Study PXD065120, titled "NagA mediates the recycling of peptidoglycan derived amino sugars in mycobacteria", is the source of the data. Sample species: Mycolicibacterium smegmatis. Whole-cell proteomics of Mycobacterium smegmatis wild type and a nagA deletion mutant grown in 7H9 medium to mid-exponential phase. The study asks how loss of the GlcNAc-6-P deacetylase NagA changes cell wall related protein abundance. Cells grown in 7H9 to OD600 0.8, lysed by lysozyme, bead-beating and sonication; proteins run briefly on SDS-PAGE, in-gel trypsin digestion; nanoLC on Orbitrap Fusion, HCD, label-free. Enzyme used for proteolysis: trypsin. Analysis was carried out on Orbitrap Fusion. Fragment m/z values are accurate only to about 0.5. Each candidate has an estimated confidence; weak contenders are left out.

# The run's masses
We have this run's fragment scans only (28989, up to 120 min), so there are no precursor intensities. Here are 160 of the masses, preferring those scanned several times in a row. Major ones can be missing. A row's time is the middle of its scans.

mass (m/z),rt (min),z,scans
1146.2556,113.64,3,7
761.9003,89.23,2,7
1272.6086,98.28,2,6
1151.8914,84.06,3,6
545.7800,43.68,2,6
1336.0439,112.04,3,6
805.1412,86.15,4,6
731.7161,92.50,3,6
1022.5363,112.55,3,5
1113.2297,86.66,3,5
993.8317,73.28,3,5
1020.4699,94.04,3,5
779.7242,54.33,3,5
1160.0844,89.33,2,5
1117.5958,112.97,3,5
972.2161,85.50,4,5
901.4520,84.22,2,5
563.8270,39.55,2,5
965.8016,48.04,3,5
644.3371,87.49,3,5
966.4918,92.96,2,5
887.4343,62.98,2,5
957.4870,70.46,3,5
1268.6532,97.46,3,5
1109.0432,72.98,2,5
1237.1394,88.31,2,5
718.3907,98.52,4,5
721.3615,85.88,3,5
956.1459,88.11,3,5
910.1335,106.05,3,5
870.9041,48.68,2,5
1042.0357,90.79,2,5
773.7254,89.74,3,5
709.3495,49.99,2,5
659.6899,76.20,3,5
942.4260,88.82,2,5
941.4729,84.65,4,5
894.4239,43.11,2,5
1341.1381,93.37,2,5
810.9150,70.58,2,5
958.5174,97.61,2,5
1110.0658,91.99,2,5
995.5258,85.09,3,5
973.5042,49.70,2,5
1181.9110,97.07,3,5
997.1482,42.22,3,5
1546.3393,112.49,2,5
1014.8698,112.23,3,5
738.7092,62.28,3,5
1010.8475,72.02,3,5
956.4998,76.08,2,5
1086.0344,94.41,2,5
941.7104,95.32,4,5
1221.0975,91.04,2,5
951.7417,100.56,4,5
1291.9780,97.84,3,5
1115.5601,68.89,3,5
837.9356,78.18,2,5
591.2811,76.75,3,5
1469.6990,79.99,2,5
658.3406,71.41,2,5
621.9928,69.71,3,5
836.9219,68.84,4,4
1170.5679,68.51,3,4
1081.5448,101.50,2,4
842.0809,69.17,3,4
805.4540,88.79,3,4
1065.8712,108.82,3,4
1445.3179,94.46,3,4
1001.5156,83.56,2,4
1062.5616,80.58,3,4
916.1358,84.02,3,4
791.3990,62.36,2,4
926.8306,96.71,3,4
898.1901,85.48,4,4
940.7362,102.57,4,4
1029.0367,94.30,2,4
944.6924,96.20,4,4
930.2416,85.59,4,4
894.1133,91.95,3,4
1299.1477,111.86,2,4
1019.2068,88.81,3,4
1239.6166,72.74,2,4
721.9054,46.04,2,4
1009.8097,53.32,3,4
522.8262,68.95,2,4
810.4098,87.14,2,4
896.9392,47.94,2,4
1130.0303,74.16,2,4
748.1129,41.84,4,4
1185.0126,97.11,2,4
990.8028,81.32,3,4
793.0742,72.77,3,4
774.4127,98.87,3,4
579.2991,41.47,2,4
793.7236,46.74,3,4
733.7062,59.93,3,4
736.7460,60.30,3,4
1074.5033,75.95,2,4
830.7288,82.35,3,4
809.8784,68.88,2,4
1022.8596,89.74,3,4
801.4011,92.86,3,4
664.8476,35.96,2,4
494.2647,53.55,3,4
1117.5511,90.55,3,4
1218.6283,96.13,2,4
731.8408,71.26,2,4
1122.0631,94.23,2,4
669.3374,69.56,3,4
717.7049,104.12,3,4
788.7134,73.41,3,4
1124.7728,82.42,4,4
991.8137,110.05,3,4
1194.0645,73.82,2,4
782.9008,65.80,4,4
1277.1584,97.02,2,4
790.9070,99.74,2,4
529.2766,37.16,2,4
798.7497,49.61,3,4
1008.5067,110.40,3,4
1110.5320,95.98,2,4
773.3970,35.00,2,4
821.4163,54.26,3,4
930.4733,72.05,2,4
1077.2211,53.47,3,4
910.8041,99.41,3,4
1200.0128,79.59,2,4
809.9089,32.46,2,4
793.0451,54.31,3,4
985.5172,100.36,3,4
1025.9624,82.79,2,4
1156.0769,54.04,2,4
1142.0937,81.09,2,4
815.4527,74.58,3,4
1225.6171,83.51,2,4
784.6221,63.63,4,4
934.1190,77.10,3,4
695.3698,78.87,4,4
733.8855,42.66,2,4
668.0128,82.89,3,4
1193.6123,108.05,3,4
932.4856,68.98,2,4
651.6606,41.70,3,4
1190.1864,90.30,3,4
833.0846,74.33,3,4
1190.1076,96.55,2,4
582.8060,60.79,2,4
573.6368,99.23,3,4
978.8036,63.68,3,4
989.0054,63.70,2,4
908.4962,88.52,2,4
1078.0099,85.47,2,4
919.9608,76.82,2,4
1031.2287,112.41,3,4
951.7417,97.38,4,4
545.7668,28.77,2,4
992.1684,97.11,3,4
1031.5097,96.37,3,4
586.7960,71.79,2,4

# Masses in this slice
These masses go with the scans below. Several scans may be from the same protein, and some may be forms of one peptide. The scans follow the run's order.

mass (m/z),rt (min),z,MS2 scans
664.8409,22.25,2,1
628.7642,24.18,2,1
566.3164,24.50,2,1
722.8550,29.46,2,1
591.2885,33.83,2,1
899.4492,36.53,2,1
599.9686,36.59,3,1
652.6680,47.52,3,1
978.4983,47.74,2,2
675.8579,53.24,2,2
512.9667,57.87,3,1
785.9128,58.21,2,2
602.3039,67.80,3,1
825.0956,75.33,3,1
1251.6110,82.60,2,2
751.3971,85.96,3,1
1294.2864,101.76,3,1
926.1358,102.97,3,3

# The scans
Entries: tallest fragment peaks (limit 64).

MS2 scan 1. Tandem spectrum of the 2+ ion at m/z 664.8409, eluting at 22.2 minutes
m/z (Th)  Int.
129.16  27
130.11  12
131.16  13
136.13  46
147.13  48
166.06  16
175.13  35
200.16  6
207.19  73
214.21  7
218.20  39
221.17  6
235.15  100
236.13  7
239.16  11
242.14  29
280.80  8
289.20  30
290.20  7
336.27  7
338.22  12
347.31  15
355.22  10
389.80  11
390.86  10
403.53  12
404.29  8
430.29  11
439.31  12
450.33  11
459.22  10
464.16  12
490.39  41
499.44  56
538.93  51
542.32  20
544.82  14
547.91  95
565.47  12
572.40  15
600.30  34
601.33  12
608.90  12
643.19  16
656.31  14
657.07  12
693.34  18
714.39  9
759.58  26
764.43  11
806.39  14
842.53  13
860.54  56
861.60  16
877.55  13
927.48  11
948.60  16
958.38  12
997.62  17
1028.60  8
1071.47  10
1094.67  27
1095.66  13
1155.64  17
Identified fragments: 147.13 = y1 +K | 218.20 = y2 +A | 289.20 = y3 +A | 565.47 = y5 +YI | 759.58 = y7 +GH | 860.54 = y8 +T | 997.62 = y9 +H | 499.44 = y9^2+ | 1094.67 = y10 +P | 547.91 = y10^2+ | 235.15 = b2 +AY | 764.43 = b7 | 927.48 = b8 +Y | 129.16 = y1-H2O | 200.16 = y2-H2O | 842.53 = y8-H2O | 207.19 = a2 | 542.32 = a5 | 136.13 = imm. Y | 861.60 = y8 isotope | 1095.66 = y10 isotope
Candidates, best first: {"AYPHTGHYIAAK": 0.99}
Source protein: Putative short-chain type dehydrogenase/reductase MSMEG_6031/MSMEI_5872 (MSMEG_6031, A0R518)

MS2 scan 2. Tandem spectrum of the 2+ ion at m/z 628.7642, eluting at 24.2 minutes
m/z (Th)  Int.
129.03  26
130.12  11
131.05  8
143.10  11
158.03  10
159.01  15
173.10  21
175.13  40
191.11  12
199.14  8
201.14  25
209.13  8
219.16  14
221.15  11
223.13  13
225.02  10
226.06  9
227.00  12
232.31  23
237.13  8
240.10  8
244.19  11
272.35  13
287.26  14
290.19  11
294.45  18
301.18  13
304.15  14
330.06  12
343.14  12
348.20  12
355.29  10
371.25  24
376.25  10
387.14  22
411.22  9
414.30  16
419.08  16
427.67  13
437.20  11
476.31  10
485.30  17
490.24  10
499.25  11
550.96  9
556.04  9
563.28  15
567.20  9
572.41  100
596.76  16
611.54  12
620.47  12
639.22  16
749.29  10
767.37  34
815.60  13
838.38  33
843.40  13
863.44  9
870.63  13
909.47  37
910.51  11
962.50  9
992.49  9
Identified fragments: 175.13 = y1 +R | 290.19 = y2 +D | 437.20 = y3 +F | 639.22 = y5 +SD | 767.37 = y6 +Q | 838.38 = y7 +A | 909.47 = y8 +A | 201.14 = b2 +AE | 348.20 = b3 +M[Oxidation] | 419.08 = b4 +A | 490.24 = b5 +A | 749.29 = y6-H2O | 330.06 = b3-H2O | 173.10 = a2 | 910.51 = y8 isotope
Candidates, best first: {"AEM[Oxidation]AAQSDFDR": 0.99}
Source protein: Guanylate kinase (gmk, A0QWS9)

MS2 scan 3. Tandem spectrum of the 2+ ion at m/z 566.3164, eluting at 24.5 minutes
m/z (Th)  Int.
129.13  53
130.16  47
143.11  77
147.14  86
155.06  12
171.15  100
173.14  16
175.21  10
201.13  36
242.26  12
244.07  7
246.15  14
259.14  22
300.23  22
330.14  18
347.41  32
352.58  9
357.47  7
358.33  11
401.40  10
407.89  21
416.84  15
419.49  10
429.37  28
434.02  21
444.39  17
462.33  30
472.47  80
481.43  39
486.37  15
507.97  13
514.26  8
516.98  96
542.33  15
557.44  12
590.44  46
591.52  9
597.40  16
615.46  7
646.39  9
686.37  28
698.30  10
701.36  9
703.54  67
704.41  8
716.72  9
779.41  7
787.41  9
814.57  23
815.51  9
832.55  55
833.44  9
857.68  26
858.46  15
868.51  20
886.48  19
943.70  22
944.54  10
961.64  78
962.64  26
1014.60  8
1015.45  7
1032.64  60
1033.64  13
Identified fragments: 147.14 = y1 +K | 246.15 = y2 +V | 347.41 = y3 +T | 462.33 = y4 +D | 590.44 = y5 +K | 703.54 = y6 +L | 352.58 = y6^2+ | 832.55 = y7 +E | 416.84 = y7^2+ | 961.64 = y8 +E | 481.43 = y8^2+ | 1032.64 = y9 +A | 516.98 = y9^2+ | 171.15 = b2 +VA | 300.23 = b3 +E | 429.37 = b4 +E | 542.33 = b5 +L | 886.48 = b8 +KDT | 129.13 = y1-H2O | 814.57 = y7-H2O | 1014.60 = y9-H2O | 868.51 = b8-H2O | 143.11 = a2 | 514.26 = a5 | 557.44 = parent-H2O^2+ | 591.52 = y5 isotope | 704.41 = y6 isotope | 833.44 = y7 isotope | 962.64 = y8 isotope | 1033.64 = y9 isotope
Candidates, best first: {"VAEELKDTVK": 0.99}
Source protein: Phospho-2-dehydro-3-deoxyheptonate aldolase (MSMEI_2729, I7G0N8)

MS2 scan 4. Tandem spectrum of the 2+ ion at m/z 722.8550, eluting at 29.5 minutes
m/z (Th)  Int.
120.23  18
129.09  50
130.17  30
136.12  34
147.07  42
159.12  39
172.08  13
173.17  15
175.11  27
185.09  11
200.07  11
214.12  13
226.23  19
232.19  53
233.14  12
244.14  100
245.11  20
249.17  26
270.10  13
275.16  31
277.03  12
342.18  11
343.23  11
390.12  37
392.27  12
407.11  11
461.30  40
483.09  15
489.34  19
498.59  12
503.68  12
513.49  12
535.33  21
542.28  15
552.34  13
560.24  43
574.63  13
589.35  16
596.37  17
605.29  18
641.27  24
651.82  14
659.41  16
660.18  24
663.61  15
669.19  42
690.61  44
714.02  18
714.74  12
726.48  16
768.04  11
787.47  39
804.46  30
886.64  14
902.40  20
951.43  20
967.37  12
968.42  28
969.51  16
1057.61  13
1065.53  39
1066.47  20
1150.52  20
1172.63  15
Identified fragments: 147.07 = y1 +K | 275.16 = y3 +GA | 390.12 = y4 +D | 489.34 = y5 +V | 560.24 = y6 +A | 659.41 = y7 +V | 787.47 = y8 +Q | 1057.61 = y11 +GNV | 1172.63 = y12 +D | 172.08 = b2 +NG | 129.09 = y1-H2O | 200.07 = y2-H2O | 542.28 = y6-H2O or b6-NH3 | 641.27 = b7-NH3 or y7-H2O | 714.02 = parent-H2O^2+
Candidates, best first: {"NGTDGNVQVAVDGAK": 0.99}
Source protein: Phospho-2-dehydro-3-deoxyheptonate aldolase (MSMEI_2729, I7G0N8)

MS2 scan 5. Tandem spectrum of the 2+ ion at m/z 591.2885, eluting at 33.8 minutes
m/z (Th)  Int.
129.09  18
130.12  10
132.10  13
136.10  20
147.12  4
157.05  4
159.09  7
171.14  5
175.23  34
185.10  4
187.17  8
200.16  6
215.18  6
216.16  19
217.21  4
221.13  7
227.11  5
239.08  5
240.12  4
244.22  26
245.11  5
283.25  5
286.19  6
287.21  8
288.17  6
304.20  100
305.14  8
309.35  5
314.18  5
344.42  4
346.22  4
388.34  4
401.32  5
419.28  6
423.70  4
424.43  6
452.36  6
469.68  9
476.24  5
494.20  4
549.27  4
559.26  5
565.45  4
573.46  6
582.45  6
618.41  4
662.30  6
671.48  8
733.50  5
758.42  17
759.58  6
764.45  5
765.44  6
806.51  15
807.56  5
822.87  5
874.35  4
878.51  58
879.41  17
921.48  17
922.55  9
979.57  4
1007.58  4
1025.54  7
Identified fragments: 175.23 = y1 +R | 304.20 = y2 +E | 419.28 = y3 +D | 469.68 = y7^2+ | 244.22 = b2 +GW | 494.20 = b4 +YS | 878.51 = b7 +IRD | 1007.58 = b8 +E | 286.19 = y2-H2O | 287.21 = y2-NH3 | 401.32 = y3-H2O | 671.48 = y5-NH3 | 758.42 = y6-NH3 | 921.48 = y7-NH3 | 476.24 = b4-H2O | 216.16 = a2 | 979.57 = a8 | 136.10 = imm. Y | 159.09 = imm. W | 759.58 = y6-NH3 isotope | 879.41 = b7 isotope | 922.55 = y7-NH3 isotope
Candidates, best first: {"GWYSIRDER": 0.90}
Source protein: Methionine--tRNA ligase (metG, I7FSA8)

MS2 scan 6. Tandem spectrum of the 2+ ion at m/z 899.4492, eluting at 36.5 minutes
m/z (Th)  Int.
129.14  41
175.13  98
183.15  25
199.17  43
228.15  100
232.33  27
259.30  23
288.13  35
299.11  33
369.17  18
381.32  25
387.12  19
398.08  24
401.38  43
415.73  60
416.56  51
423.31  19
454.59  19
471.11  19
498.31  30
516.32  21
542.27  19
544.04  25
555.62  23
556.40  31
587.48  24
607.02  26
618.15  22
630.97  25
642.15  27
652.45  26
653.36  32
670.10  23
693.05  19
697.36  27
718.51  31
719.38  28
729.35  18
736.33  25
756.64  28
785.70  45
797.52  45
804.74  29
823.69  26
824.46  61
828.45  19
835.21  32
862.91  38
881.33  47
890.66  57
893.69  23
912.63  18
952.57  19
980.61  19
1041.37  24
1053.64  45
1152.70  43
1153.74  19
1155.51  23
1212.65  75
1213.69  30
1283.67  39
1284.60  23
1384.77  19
Identified fragments: 175.13 = y1 +R | 288.13 = y2 +L | 401.38 = y3 +I | 797.52 = y6 +C[Carbamidomethyl]HV | 912.63 = y7 +D | 1155.51 = y9 +NE | 1212.65 = y10 +G | 607.02 = y10^2+ | 1283.67 = y11 +A | 1384.77 = y12 +T | 693.05 = y12^2+ | 736.33 = y13^2+ +S | 129.14 = b2 +GA | 228.15 = b3 +V | 498.31 = b6-NH3 | 890.66 = parent-H2O^2+ | 1213.69 = y10 isotope | 1284.60 = y11 isotope
Candidates, best first: {"GAVVSTAGNEDC[Carbamidomethyl]HVILR": 0.99}
Source protein: Phospho-2-dehydro-3-deoxyheptonate aldolase (MSMEI_2729, I7G0N8)

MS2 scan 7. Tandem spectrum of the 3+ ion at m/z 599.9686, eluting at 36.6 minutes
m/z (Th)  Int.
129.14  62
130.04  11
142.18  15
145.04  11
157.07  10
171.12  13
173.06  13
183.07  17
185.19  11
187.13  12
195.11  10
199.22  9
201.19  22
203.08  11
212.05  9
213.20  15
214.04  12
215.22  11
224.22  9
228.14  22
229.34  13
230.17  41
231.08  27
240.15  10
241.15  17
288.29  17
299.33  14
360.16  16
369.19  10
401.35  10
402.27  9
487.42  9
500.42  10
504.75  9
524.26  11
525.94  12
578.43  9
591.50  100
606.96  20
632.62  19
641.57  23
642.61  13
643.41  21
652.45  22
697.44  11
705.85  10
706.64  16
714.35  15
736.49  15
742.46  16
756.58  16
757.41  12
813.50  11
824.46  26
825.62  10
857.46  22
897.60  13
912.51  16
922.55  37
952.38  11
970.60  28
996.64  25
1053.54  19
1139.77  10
Same neutral mass as scan 6, in a different charge state and at about the same time. The peaks in common include scan 6's b2, b3, y2, y3, y7, y10^2+ and y13^2+.
Identified fragments: 288.29 = y2 +LR | 401.35 = y3 +I | 201.19 = y3^2+ | 500.42 = y4 +V | 912.51 = y7 +DC[Carbamidomethyl]H | 578.43 = y9^2+ +NE | 606.96 = y10^2+ +G | 736.49 = y13^2+ +STA | 129.14 = b2 +GA | 228.14 = b3 +V | 643.41 = b8
Candidates, best first: {"GAVVSTAGNEDC[Carbamidomethyl]HVILR": 0.99}
Source protein: Phospho-2-dehydro-3-deoxyheptonate aldolase (MSMEI_2729, I7G0N8)

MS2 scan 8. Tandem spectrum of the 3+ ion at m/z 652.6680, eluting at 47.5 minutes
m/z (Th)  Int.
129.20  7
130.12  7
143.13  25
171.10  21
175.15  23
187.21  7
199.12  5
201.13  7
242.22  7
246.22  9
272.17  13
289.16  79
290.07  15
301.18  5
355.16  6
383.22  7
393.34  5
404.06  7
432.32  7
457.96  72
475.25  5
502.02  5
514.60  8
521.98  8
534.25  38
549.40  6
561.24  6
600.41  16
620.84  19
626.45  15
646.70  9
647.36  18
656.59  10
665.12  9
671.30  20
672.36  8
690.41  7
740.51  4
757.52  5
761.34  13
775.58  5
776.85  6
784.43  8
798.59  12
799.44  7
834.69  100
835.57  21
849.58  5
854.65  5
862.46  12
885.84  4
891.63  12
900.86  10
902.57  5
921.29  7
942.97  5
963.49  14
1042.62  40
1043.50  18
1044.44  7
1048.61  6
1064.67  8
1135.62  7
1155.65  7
Identified fragments: 175.15 = y1 +R | 289.16 = y2 +N | 404.06 = y3 +D | 457.96 = y8^2+ | 665.12 = y12^2+ | 534.25 = y14^3+ +RD | 171.10 = b2 +VA | 242.22 = b3 +A | 757.52 = b7 | 1042.62 = b10 +VAD | 521.98 = b10^2+ | 1155.65 = b11 +I | 776.85 = b15^2+ | 834.69 = b16^2+ +D | 891.63 = b17^2+ +N | 272.17 = y2-NH3 | 671.30 = y6-NH3 | 784.43 = y7-NH3 | 143.13 = a2 | 600.41 = y11^2+ or a6 | 646.70 = parent-H2O^3+ | 672.36 = y6-NH3 isotope | 1043.50 = b10 isotope
Candidates, best first: {"VAADRDEVADILAGRDNR": 0.99}
Source protein: Phospho-2-dehydro-3-deoxyheptonate aldolase (MSMEI_2729, I7G0N8)

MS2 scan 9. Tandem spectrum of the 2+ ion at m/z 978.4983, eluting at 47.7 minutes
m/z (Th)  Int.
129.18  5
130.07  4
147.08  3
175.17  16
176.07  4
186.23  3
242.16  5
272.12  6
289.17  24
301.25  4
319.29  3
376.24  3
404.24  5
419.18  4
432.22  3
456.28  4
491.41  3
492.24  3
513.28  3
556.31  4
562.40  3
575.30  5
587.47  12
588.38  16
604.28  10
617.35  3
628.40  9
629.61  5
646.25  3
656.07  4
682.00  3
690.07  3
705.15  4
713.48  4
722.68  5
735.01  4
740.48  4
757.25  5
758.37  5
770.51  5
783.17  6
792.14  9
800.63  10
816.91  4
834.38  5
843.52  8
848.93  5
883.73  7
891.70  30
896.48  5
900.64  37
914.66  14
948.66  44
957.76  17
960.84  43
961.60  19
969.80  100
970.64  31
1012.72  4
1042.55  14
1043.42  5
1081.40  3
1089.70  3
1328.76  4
The same neutral mass as scan 8, at another charge and at about the same time. Shared peaks include that scan's b3, b10, b17^2+, y1, y2 and y3.
Identified fragments: 175.17 = y1 +R | 289.17 = y2 +N | 404.24 = y3 +D | 617.35 = y5 +GR | 914.66 = y8 +ILA | 1328.76 = y12 | 800.63 = y14^2+ +RD | 242.16 = b3 +VAA | 513.28 = b5 +DR | 628.40 = b6 +D | 1042.55 = b10 | 891.70 = b17^2+ | 272.12 = y2-NH3 | 896.48 = y8-H2O | 740.48 = b7-NH3 | 969.80 = parent-H2O^2+ | 1043.42 = b10 isotope
Candidates, best first: {"VAADRDEVADILAGRDNR": 0.99}
Source protein: Phospho-2-dehydro-3-deoxyheptonate aldolase (MSMEI_2729, I7G0N8)

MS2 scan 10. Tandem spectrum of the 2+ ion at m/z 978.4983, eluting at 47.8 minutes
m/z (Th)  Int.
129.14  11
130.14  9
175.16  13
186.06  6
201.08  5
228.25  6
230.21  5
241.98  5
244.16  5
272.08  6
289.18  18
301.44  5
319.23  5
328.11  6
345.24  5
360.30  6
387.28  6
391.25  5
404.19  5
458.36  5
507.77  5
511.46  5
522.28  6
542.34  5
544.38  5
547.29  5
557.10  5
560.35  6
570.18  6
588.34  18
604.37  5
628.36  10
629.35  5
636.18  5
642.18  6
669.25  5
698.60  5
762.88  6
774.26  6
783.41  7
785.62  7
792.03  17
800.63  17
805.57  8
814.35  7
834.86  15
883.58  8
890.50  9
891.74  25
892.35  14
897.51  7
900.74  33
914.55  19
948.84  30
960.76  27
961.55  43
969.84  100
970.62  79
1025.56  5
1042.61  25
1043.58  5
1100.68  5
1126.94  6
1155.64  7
Same precursor as scan 9 and at about the same time. Shared peaks include scan 9's b6, b10, b17^2+, y1, y2, y3, y8 and y14^2+.
Identified fragments: 175.16 = y1 +R | 289.18 = y2 +N | 404.19 = y3 +D | 560.35 = y4 +R | 914.55 = y8 | 1100.68 = y10 +AD | 800.63 = y14^2+ | 628.36 = b6 | 1042.61 = b10 | 1155.64 = b11 +I | 891.74 = b17^2+ | 272.08 = y2-NH3 | 387.28 = y3-NH3 | 542.34 = y4-H2O | 783.41 = y7-H2O | 897.51 = y8-NH3 | 1025.56 = b10-NH3 | 969.84 = parent-H2O^2+ | 629.35 = b6 isotope | 1043.58 = b10 isotope
Candidates, best first: {"VAADRDEVADILAGRDNR": 0.99}
Source protein: Phospho-2-dehydro-3-deoxyheptonate aldolase (MSMEI_2729, I7G0N8)

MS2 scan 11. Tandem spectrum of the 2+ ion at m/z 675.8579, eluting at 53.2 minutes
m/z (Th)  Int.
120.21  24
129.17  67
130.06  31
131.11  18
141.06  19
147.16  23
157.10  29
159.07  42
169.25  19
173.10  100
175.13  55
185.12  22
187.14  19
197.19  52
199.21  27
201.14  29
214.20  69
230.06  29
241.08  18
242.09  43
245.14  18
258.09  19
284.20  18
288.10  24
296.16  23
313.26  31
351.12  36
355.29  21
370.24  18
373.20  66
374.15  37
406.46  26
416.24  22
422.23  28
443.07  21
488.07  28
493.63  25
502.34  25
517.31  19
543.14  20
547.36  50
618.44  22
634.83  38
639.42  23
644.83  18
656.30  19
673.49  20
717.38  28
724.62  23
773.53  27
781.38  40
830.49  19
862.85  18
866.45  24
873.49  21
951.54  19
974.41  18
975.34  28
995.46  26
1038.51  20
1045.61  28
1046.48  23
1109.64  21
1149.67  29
Identified fragments: 147.16 = y1 +K | 351.12 = y3 +GF | 547.36 = y5 +PV | 781.38 = y7 +SM[Oxidation] | 951.54 = y9 +GL | 1038.51 = y10 +S | 1109.64 = y11 +A | 242.09 = b2 +QL | 313.26 = b3 +A | 129.17 = y1-H2O | 296.16 = b3-NH3 | 639.42 = b7-H2O | 214.20 = a2 | 120.21 = imm. F
Candidates, best first: {"QLASGLSM[Oxidation]PVGFK": 0.95}
Source protein: Phospho-2-dehydro-3-deoxyheptonate aldolase (MSMEI_2729, I7G0N8)

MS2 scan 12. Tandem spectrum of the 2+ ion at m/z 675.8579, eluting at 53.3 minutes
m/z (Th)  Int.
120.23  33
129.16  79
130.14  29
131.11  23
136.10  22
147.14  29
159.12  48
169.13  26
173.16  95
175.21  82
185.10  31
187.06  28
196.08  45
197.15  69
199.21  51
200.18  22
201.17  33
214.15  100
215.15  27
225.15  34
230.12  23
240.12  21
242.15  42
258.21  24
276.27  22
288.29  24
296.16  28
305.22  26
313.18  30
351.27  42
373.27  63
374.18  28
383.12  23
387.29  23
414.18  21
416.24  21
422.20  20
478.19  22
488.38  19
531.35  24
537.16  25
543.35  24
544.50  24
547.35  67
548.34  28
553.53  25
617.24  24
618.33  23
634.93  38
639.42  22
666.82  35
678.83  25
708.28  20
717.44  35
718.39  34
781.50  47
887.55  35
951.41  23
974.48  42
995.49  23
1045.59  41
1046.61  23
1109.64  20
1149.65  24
Same precursor as scan 11 and at about the same time. Recurring here: that scan's b2, b3, y1, y3, y5, y7, y9 and y11.
Identified fragments: 147.14 = y1 +K | 351.27 = y3 +GF | 547.35 = y5 +PV | 781.50 = y7 +SM[Oxidation] | 951.41 = y9 +GL | 1109.64 = y11 +AS | 242.15 = b2 +QL | 313.18 = b3 +A | 129.16 = y1-H2O | 276.27 = y2-H2O | 225.15 = b2-NH3 | 296.16 = b3-NH3 | 383.12 = b4-NH3 | 639.42 = b7-H2O | 214.15 = a2 | 666.82 = parent-H2O^2+ | 120.23 = imm. F | 548.34 = y5 isotope
Candidates, best first: {"QLASGLSM[Oxidation]PVGFK": 0.99}
Source protein: Phospho-2-dehydro-3-deoxyheptonate aldolase (MSMEI_2729, I7G0N8)

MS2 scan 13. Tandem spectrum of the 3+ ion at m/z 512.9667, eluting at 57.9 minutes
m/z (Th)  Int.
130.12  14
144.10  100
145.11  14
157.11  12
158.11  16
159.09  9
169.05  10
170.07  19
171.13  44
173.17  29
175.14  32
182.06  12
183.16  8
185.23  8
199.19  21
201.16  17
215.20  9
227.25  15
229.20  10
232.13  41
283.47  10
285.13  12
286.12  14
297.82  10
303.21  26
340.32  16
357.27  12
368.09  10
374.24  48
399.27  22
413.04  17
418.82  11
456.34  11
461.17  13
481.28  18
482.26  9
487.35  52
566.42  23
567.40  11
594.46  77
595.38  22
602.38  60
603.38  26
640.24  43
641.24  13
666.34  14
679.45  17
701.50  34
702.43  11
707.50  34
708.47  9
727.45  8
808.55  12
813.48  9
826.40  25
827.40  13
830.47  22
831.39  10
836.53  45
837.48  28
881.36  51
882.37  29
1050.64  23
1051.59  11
Identified fragments: 175.14 = y1 +R | 303.21 = y3 +GA | 374.24 = y4 +A | 487.35 = y5 +L | 602.38 = y6 +D | 701.50 = y7 +V | 830.47 = y8 +E | 481.28 = b5 | 594.46 = b6 +L | 297.82 = b6^2+ | 707.50 = b7 +I | 836.53 = b8 +E | 418.82 = b8^2+ | 1050.64 = b10 +VD | 157.11 = y1-H2O | 158.11 = y1-NH3 | 229.20 = y2-NH3 | 357.27 = y4-NH3 | 813.48 = y8-NH3 | 566.42 = a6 | 285.13 = b3 or y3-H2O | 595.38 = b6 isotope | 603.38 = y6 isotope | 702.43 = y7 isotope | 708.47 = b7 isotope | 831.39 = y8 isotope | 837.48 = b8 isotope | 1051.59 = b10 isotope
Candidates, best first: {"AGRPVLIEVDLAGAR": 0.99}
Source protein: Guanylate kinase (gmk, A0QWS9)

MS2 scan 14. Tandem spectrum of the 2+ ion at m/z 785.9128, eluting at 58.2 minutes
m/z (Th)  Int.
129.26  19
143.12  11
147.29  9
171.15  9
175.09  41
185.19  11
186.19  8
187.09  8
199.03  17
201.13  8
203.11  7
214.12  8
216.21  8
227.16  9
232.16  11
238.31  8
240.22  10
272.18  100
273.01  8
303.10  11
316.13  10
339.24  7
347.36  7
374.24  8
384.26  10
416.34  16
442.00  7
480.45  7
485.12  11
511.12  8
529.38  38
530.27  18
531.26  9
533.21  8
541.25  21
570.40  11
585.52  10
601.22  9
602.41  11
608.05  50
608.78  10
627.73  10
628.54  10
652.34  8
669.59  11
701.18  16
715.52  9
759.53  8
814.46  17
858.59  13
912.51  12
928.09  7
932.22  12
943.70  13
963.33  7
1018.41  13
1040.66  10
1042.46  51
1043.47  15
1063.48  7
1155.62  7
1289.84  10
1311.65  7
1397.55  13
Compared with scan 9, this peptide measures about 385.17 Da lighter. Shared peaks include scan 9's b10 and y1. Shifted by that mass, divided by the ion's charge: that scan's y5 to 232.16 (y2 here), y8 to 529.38 (y5 here), y14^2+ to 608.05 (y11^2+ here).
Identified fragments: 175.09 = y1 +R | 232.16 = y2 +G | 303.10 = y3 +A | 416.34 = y4 +L | 529.38 = y5 +I | 715.52 = y7 +AD | 814.46 = y8 +V | 608.05 = y11^2+ +RDE | 171.15 = b2 +VA | 1042.46 = b10 | 1155.62 = b11 +I | 339.24 = b4-H2O | 143.12 = a2 | 530.27 = y5 isotope | 1043.47 = b10 isotope
Candidates, best first: {"VAADRDEVADILAGR": 0.99}
Source protein: Phospho-2-dehydro-3-deoxyheptonate aldolase (MSMEI_2729, I7G0N8)

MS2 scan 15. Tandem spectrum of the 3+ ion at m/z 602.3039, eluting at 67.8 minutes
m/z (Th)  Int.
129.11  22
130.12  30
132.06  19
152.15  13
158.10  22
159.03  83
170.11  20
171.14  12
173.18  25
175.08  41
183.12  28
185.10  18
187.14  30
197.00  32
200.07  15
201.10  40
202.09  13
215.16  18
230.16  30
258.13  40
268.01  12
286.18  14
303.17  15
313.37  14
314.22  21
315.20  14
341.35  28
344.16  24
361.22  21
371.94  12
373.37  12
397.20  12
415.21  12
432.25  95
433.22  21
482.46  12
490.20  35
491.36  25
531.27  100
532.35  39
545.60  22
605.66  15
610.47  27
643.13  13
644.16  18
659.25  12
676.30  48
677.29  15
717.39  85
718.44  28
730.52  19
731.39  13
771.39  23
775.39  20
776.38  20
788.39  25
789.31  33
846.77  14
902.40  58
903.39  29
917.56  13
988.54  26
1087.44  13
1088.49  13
Identified fragments: 175.08 = y1 +R | 361.22 = y2 +W | 432.25 = y3 +A | 531.27 = y4 +V | 717.39 = y5 +W | 788.39 = y6 +A | 545.60 = y9^2+ +GMN | 341.35 = b3 +KIV | 771.39 = b8 | 1087.44 = b11 +MNA | 158.10 = y1-NH3 | 344.16 = y2-NH3 | 415.21 = y3-NH3 | 902.40 = y7 or b9 | 159.03 = imm. W | 433.22 = y3 isotope | 532.35 = y4 isotope | 718.44 = y5 isotope
Candidates, best first: {"KIVSDGNGMNAWVAWR picked at isotope +1": 0.90}
Source protein: Lysozyme C (LYZ, P00698, Gallus gallus), a common contaminant

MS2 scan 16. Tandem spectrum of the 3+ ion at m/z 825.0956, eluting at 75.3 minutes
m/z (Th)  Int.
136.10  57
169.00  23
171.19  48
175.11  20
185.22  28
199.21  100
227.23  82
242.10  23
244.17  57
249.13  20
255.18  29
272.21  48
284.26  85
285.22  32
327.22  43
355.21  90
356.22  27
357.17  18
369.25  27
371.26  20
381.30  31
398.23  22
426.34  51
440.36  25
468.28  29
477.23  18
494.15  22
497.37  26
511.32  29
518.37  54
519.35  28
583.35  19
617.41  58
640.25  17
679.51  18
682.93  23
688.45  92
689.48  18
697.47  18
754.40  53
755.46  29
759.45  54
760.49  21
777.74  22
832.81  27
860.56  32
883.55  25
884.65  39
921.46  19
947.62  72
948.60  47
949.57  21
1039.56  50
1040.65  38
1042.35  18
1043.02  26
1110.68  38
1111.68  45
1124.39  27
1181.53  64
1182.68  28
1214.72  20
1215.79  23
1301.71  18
Identified fragments: 175.11 = y1 +R | 272.21 = y2 +P | 371.26 = y3 +V | 518.37 = y4 +F | 617.41 = y5 +V | 688.45 = y6 +A | 759.45 = y7 +A | 860.56 = y8 +T | 947.62 = y9 +S | 1214.72 = y12 +PAV | 1301.71 = y13 +S | 777.74 = y15^2+ +HD | 1124.39 = y21^2+ | 227.23 = b2 +IL | 477.23 = b4 +YS | 255.18 = y2-NH3 | 1039.56 = b9-H2O | 884.65 = b17-H2O^2+ | 199.21 = a2 | 1043.02 = y20^2+ or b20-H2O^2+ | 136.10 = imm. Y | 689.48 = y6 isotope | 760.49 = y7 isotope | 1040.65 = b9-H2O isotope
Candidates, best first: {"ILYSTVDQHDSPAVSTAAVFVPR": 0.99}
Source protein: Secretory lipase (MSMEI_2321, I7G6E2)

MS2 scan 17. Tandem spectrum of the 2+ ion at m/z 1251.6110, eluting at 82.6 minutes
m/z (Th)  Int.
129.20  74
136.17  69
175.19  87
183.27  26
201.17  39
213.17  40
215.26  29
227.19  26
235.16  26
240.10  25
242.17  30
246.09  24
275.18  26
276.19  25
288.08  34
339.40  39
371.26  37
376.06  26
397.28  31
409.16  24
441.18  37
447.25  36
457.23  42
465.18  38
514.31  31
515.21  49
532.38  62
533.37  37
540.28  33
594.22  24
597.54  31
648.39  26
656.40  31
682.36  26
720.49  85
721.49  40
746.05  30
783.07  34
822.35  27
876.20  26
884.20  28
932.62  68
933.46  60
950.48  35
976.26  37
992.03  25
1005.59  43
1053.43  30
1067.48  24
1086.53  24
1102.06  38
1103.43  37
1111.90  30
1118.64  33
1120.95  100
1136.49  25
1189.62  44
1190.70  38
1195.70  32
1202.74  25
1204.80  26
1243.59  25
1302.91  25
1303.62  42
Identified fragments: 175.19 = y1 +R | 532.38 = y4 +PFL | 720.49 = y6 +ST | 932.62 = y8 +PD | 1118.64 = y10 +SV | 1189.62 = y11 +A | 1302.91 = y12 +L | 514.31 = y4-H2O | 457.23 = b4-H2O | 235.16 = a2 | 447.25 = a4 | 136.17 = imm. Y | 721.49 = y6 isotope | 1190.70 = y11 isotope
Candidates, best first: {"VYPDEDHSGTVLASVPDSTPFLR": 0.90}
Source protein: Secretory lipase (MSMEI_2321, I7G6E2)

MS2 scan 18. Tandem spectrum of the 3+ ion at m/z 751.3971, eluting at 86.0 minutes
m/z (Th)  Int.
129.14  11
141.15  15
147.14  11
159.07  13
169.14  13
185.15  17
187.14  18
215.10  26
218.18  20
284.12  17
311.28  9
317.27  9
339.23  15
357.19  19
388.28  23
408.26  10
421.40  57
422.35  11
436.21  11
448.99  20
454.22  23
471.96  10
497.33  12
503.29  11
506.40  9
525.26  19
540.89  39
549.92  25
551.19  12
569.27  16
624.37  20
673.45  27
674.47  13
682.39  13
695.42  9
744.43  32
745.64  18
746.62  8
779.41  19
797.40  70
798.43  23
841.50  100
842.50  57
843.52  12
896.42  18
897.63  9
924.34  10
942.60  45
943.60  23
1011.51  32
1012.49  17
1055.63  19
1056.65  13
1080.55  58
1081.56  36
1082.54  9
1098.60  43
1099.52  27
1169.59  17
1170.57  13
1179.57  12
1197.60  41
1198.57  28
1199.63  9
Identified fragments: 147.14 = y1 +K | 218.18 = y2 +A | 317.27 = y3 +V | 388.28 = y4 +A | 503.29 = y5 +D | 673.45 = y7 +GL | 744.43 = y8 +A | 841.50 = y9 +P | 421.40 = y9^2+ | 942.60 = y10 +T | 471.96 = y10^2+ | 1055.63 = y11 +L | 357.19 = b3 +EAR | 454.22 = b4 +P | 569.27 = b5 +D | 682.39 = b6 +I | 797.40 = b7 +D | 896.42 = b8 +V | 448.99 = b8^2+ | 1011.51 = b9 +D | 506.40 = b9^2+ | 1098.60 = b10 +S | 549.92 = b10^2+ | 1197.60 = b11 +V | 129.14 = y1-H2O | 339.23 = b3-H2O | 436.21 = b4-H2O | 551.19 = b5-H2O | 779.41 = b7-H2O | 1080.55 = b10-H2O | 1179.57 = b11-H2O | 674.47 = y7 isotope | 798.43 = b7 isotope | 943.60 = y10 isotope | 1012.49 = b9 isotope | 1056.65 = y11 isotope | 1081.56 = b10-H2O isotope | 1099.52 = b10 isotope | 1198.57 = b11 isotope
Candidates, best first: {"EARPDIDVDSVLTPAGLDAVAK": 0.99}
Source protein: Secretory lipase (MSMEI_2321, I7G6E2)

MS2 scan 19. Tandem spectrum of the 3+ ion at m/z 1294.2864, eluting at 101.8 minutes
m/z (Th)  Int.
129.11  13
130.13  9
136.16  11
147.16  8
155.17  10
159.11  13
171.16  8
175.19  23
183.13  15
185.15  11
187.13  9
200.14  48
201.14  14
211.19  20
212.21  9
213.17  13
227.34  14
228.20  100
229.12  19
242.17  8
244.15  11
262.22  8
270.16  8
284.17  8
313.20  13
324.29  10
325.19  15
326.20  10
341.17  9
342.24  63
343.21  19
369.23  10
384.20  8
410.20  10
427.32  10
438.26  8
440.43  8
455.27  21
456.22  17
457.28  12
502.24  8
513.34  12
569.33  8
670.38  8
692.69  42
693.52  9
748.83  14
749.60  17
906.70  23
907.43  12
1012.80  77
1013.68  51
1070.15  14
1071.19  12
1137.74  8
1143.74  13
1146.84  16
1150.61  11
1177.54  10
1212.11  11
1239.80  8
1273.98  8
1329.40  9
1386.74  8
Identified fragments: 175.19 = y1 +R | 513.34 = y5 | 692.69 = y12^2+ | 906.70 = y16^2+ | 1012.80 = y18^2+ +PD | 342.24 = b3 +NLN | 455.27 = b4 +L | 211.19 = b2-NH3 | 324.29 = b3-H2O | 325.19 = b3-NH3 | 438.26 = b4-NH3 | 200.14 = a2 | 427.32 = a4 | 228.20 = b2 or y2-H2O | 1070.15 = y19^2+ or b20-H2O^2+ | 136.16 = imm. Y | 159.11 = imm. W
Candidates, best first: {"NLNLPDGADVTDM[Oxidation]EQIDPDSVELPGWYRPNPGLAR": 0.90}
Source protein: Long-chain acyl-CoA synthase (MSMEI_3678, I7G3K0)

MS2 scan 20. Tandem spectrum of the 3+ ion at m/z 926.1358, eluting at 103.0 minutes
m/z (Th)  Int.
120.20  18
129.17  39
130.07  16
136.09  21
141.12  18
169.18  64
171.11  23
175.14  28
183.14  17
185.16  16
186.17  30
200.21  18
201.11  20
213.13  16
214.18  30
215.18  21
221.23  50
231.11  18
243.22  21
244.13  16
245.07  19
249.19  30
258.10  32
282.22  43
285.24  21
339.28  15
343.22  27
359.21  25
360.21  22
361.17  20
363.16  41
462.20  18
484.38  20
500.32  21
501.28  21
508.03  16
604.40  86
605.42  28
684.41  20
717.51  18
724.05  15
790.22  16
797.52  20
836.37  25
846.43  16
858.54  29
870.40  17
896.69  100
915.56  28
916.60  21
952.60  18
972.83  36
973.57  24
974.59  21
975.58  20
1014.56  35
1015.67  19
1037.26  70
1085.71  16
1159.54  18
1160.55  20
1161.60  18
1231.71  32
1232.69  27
Identified fragments: 790.22 = y7 | 1160.55 = y10 +EKL | 896.69 = y15^2+ | 1037.26 = y18^2+ +PAI | 249.19 = b2 +TF | 363.16 = b3 +N | 462.20 = b4 +V | 129.17 = y1-H2O | 231.11 = b2-H2O | 221.23 = a2 | 120.20 = imm. F | 136.09 = imm. Y | 1161.60 = y10 isotope
Candidates, best first: {"TFNVEIPAIPYEELEKLDDEGQVK": 0.90}
Source protein: Polyketide synthase PKS13 (pks13, I7FMV0)

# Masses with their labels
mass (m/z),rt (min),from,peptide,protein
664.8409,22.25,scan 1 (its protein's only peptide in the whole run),AYPHTGHYIAAK,MSMEG_6031 (rests on one peptide)
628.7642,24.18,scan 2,AEM[Oxidation]AAQSDFDR,gmk
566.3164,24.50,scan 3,VAEELKDTVK,Phospho-2-dehydro-3-deoxyheptonate aldolase (I7G0N8)
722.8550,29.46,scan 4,NGTDGNVQVAVDGAK,Phospho-2-dehydro-3-deoxyheptonate aldolase (I7G0N8)
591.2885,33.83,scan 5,GWYSIRDER,metG
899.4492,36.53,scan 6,GAVVSTAGNEDC[Carbamidomethyl]HVILR,Phospho-2-dehydro-3-deoxyheptonate aldolase (I7G0N8)
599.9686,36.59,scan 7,GAVVSTAGNEDC[Carbamidomethyl]HVILR,Phospho-2-dehydro-3-deoxyheptonate aldolase (I7G0N8)
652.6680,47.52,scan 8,VAADRDEVADILAGRDNR,Phospho-2-dehydro-3-deoxyheptonate aldolase (I7G0N8)
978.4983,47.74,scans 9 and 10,VAADRDEVADILAGRDNR,Phospho-2-dehydro-3-deoxyheptonate aldolase (I7G0N8)
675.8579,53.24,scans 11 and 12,QLASGLSM[Oxidation]PVGFK,Phospho-2-dehydro-3-deoxyheptonate aldolase (I7G0N8)
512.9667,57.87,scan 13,AGRPVLIEVDLAGAR,gmk
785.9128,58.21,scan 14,VAADRDEVADILAGR,Phospho-2-dehydro-3-deoxyheptonate aldolase (I7G0N8)
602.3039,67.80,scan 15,KIVSDGNGMNAWVAWR picked at isotope +1,"LYZ of Gallus gallus, a contaminant"
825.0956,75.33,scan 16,ILYSTVDQHDSPAVSTAAVFVPR,Secretory lipase (I7G6E2)
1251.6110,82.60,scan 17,VYPDEDHSGTVLASVPDSTPFLR,Secretory lipase (I7G6E2)
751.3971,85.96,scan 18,EARPDIDVDSVLTPAGLDAVAK,Secretory lipase (I7G6E2)
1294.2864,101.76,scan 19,NLNLPDGADVTDM[Oxidation]EQIDPDSVELPGWYRPNPGLAR,Long-chain acyl-CoA synthase (I7G3K0)
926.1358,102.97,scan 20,TFNVEIPAIPYEELEKLDDEGQVK,pks13

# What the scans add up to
- Scans 2 and 13: 2 peptides of Guanylate kinase (gmk, A0QWS9). These scans cover residues 109-123 and 169-179 of its 200 residues.
- Scans 3, 4, 6, 7, 8, 9, 10, 11, 12 and 14: 6 peptides of Phospho-2-dehydro-3-deoxyheptonate aldolase (MSMEI_2729, I7G0N8). These scans cover residues 43-60, 86-95, 181-208 and 225-241 of its 350 residues.
- Scans 16, 17 and 18: 3 peptides of Secretory lipase (MSMEI_2321, I7G6E2). These scans cover residues 72-94, 263-284 and 369-391 of its 397 residues.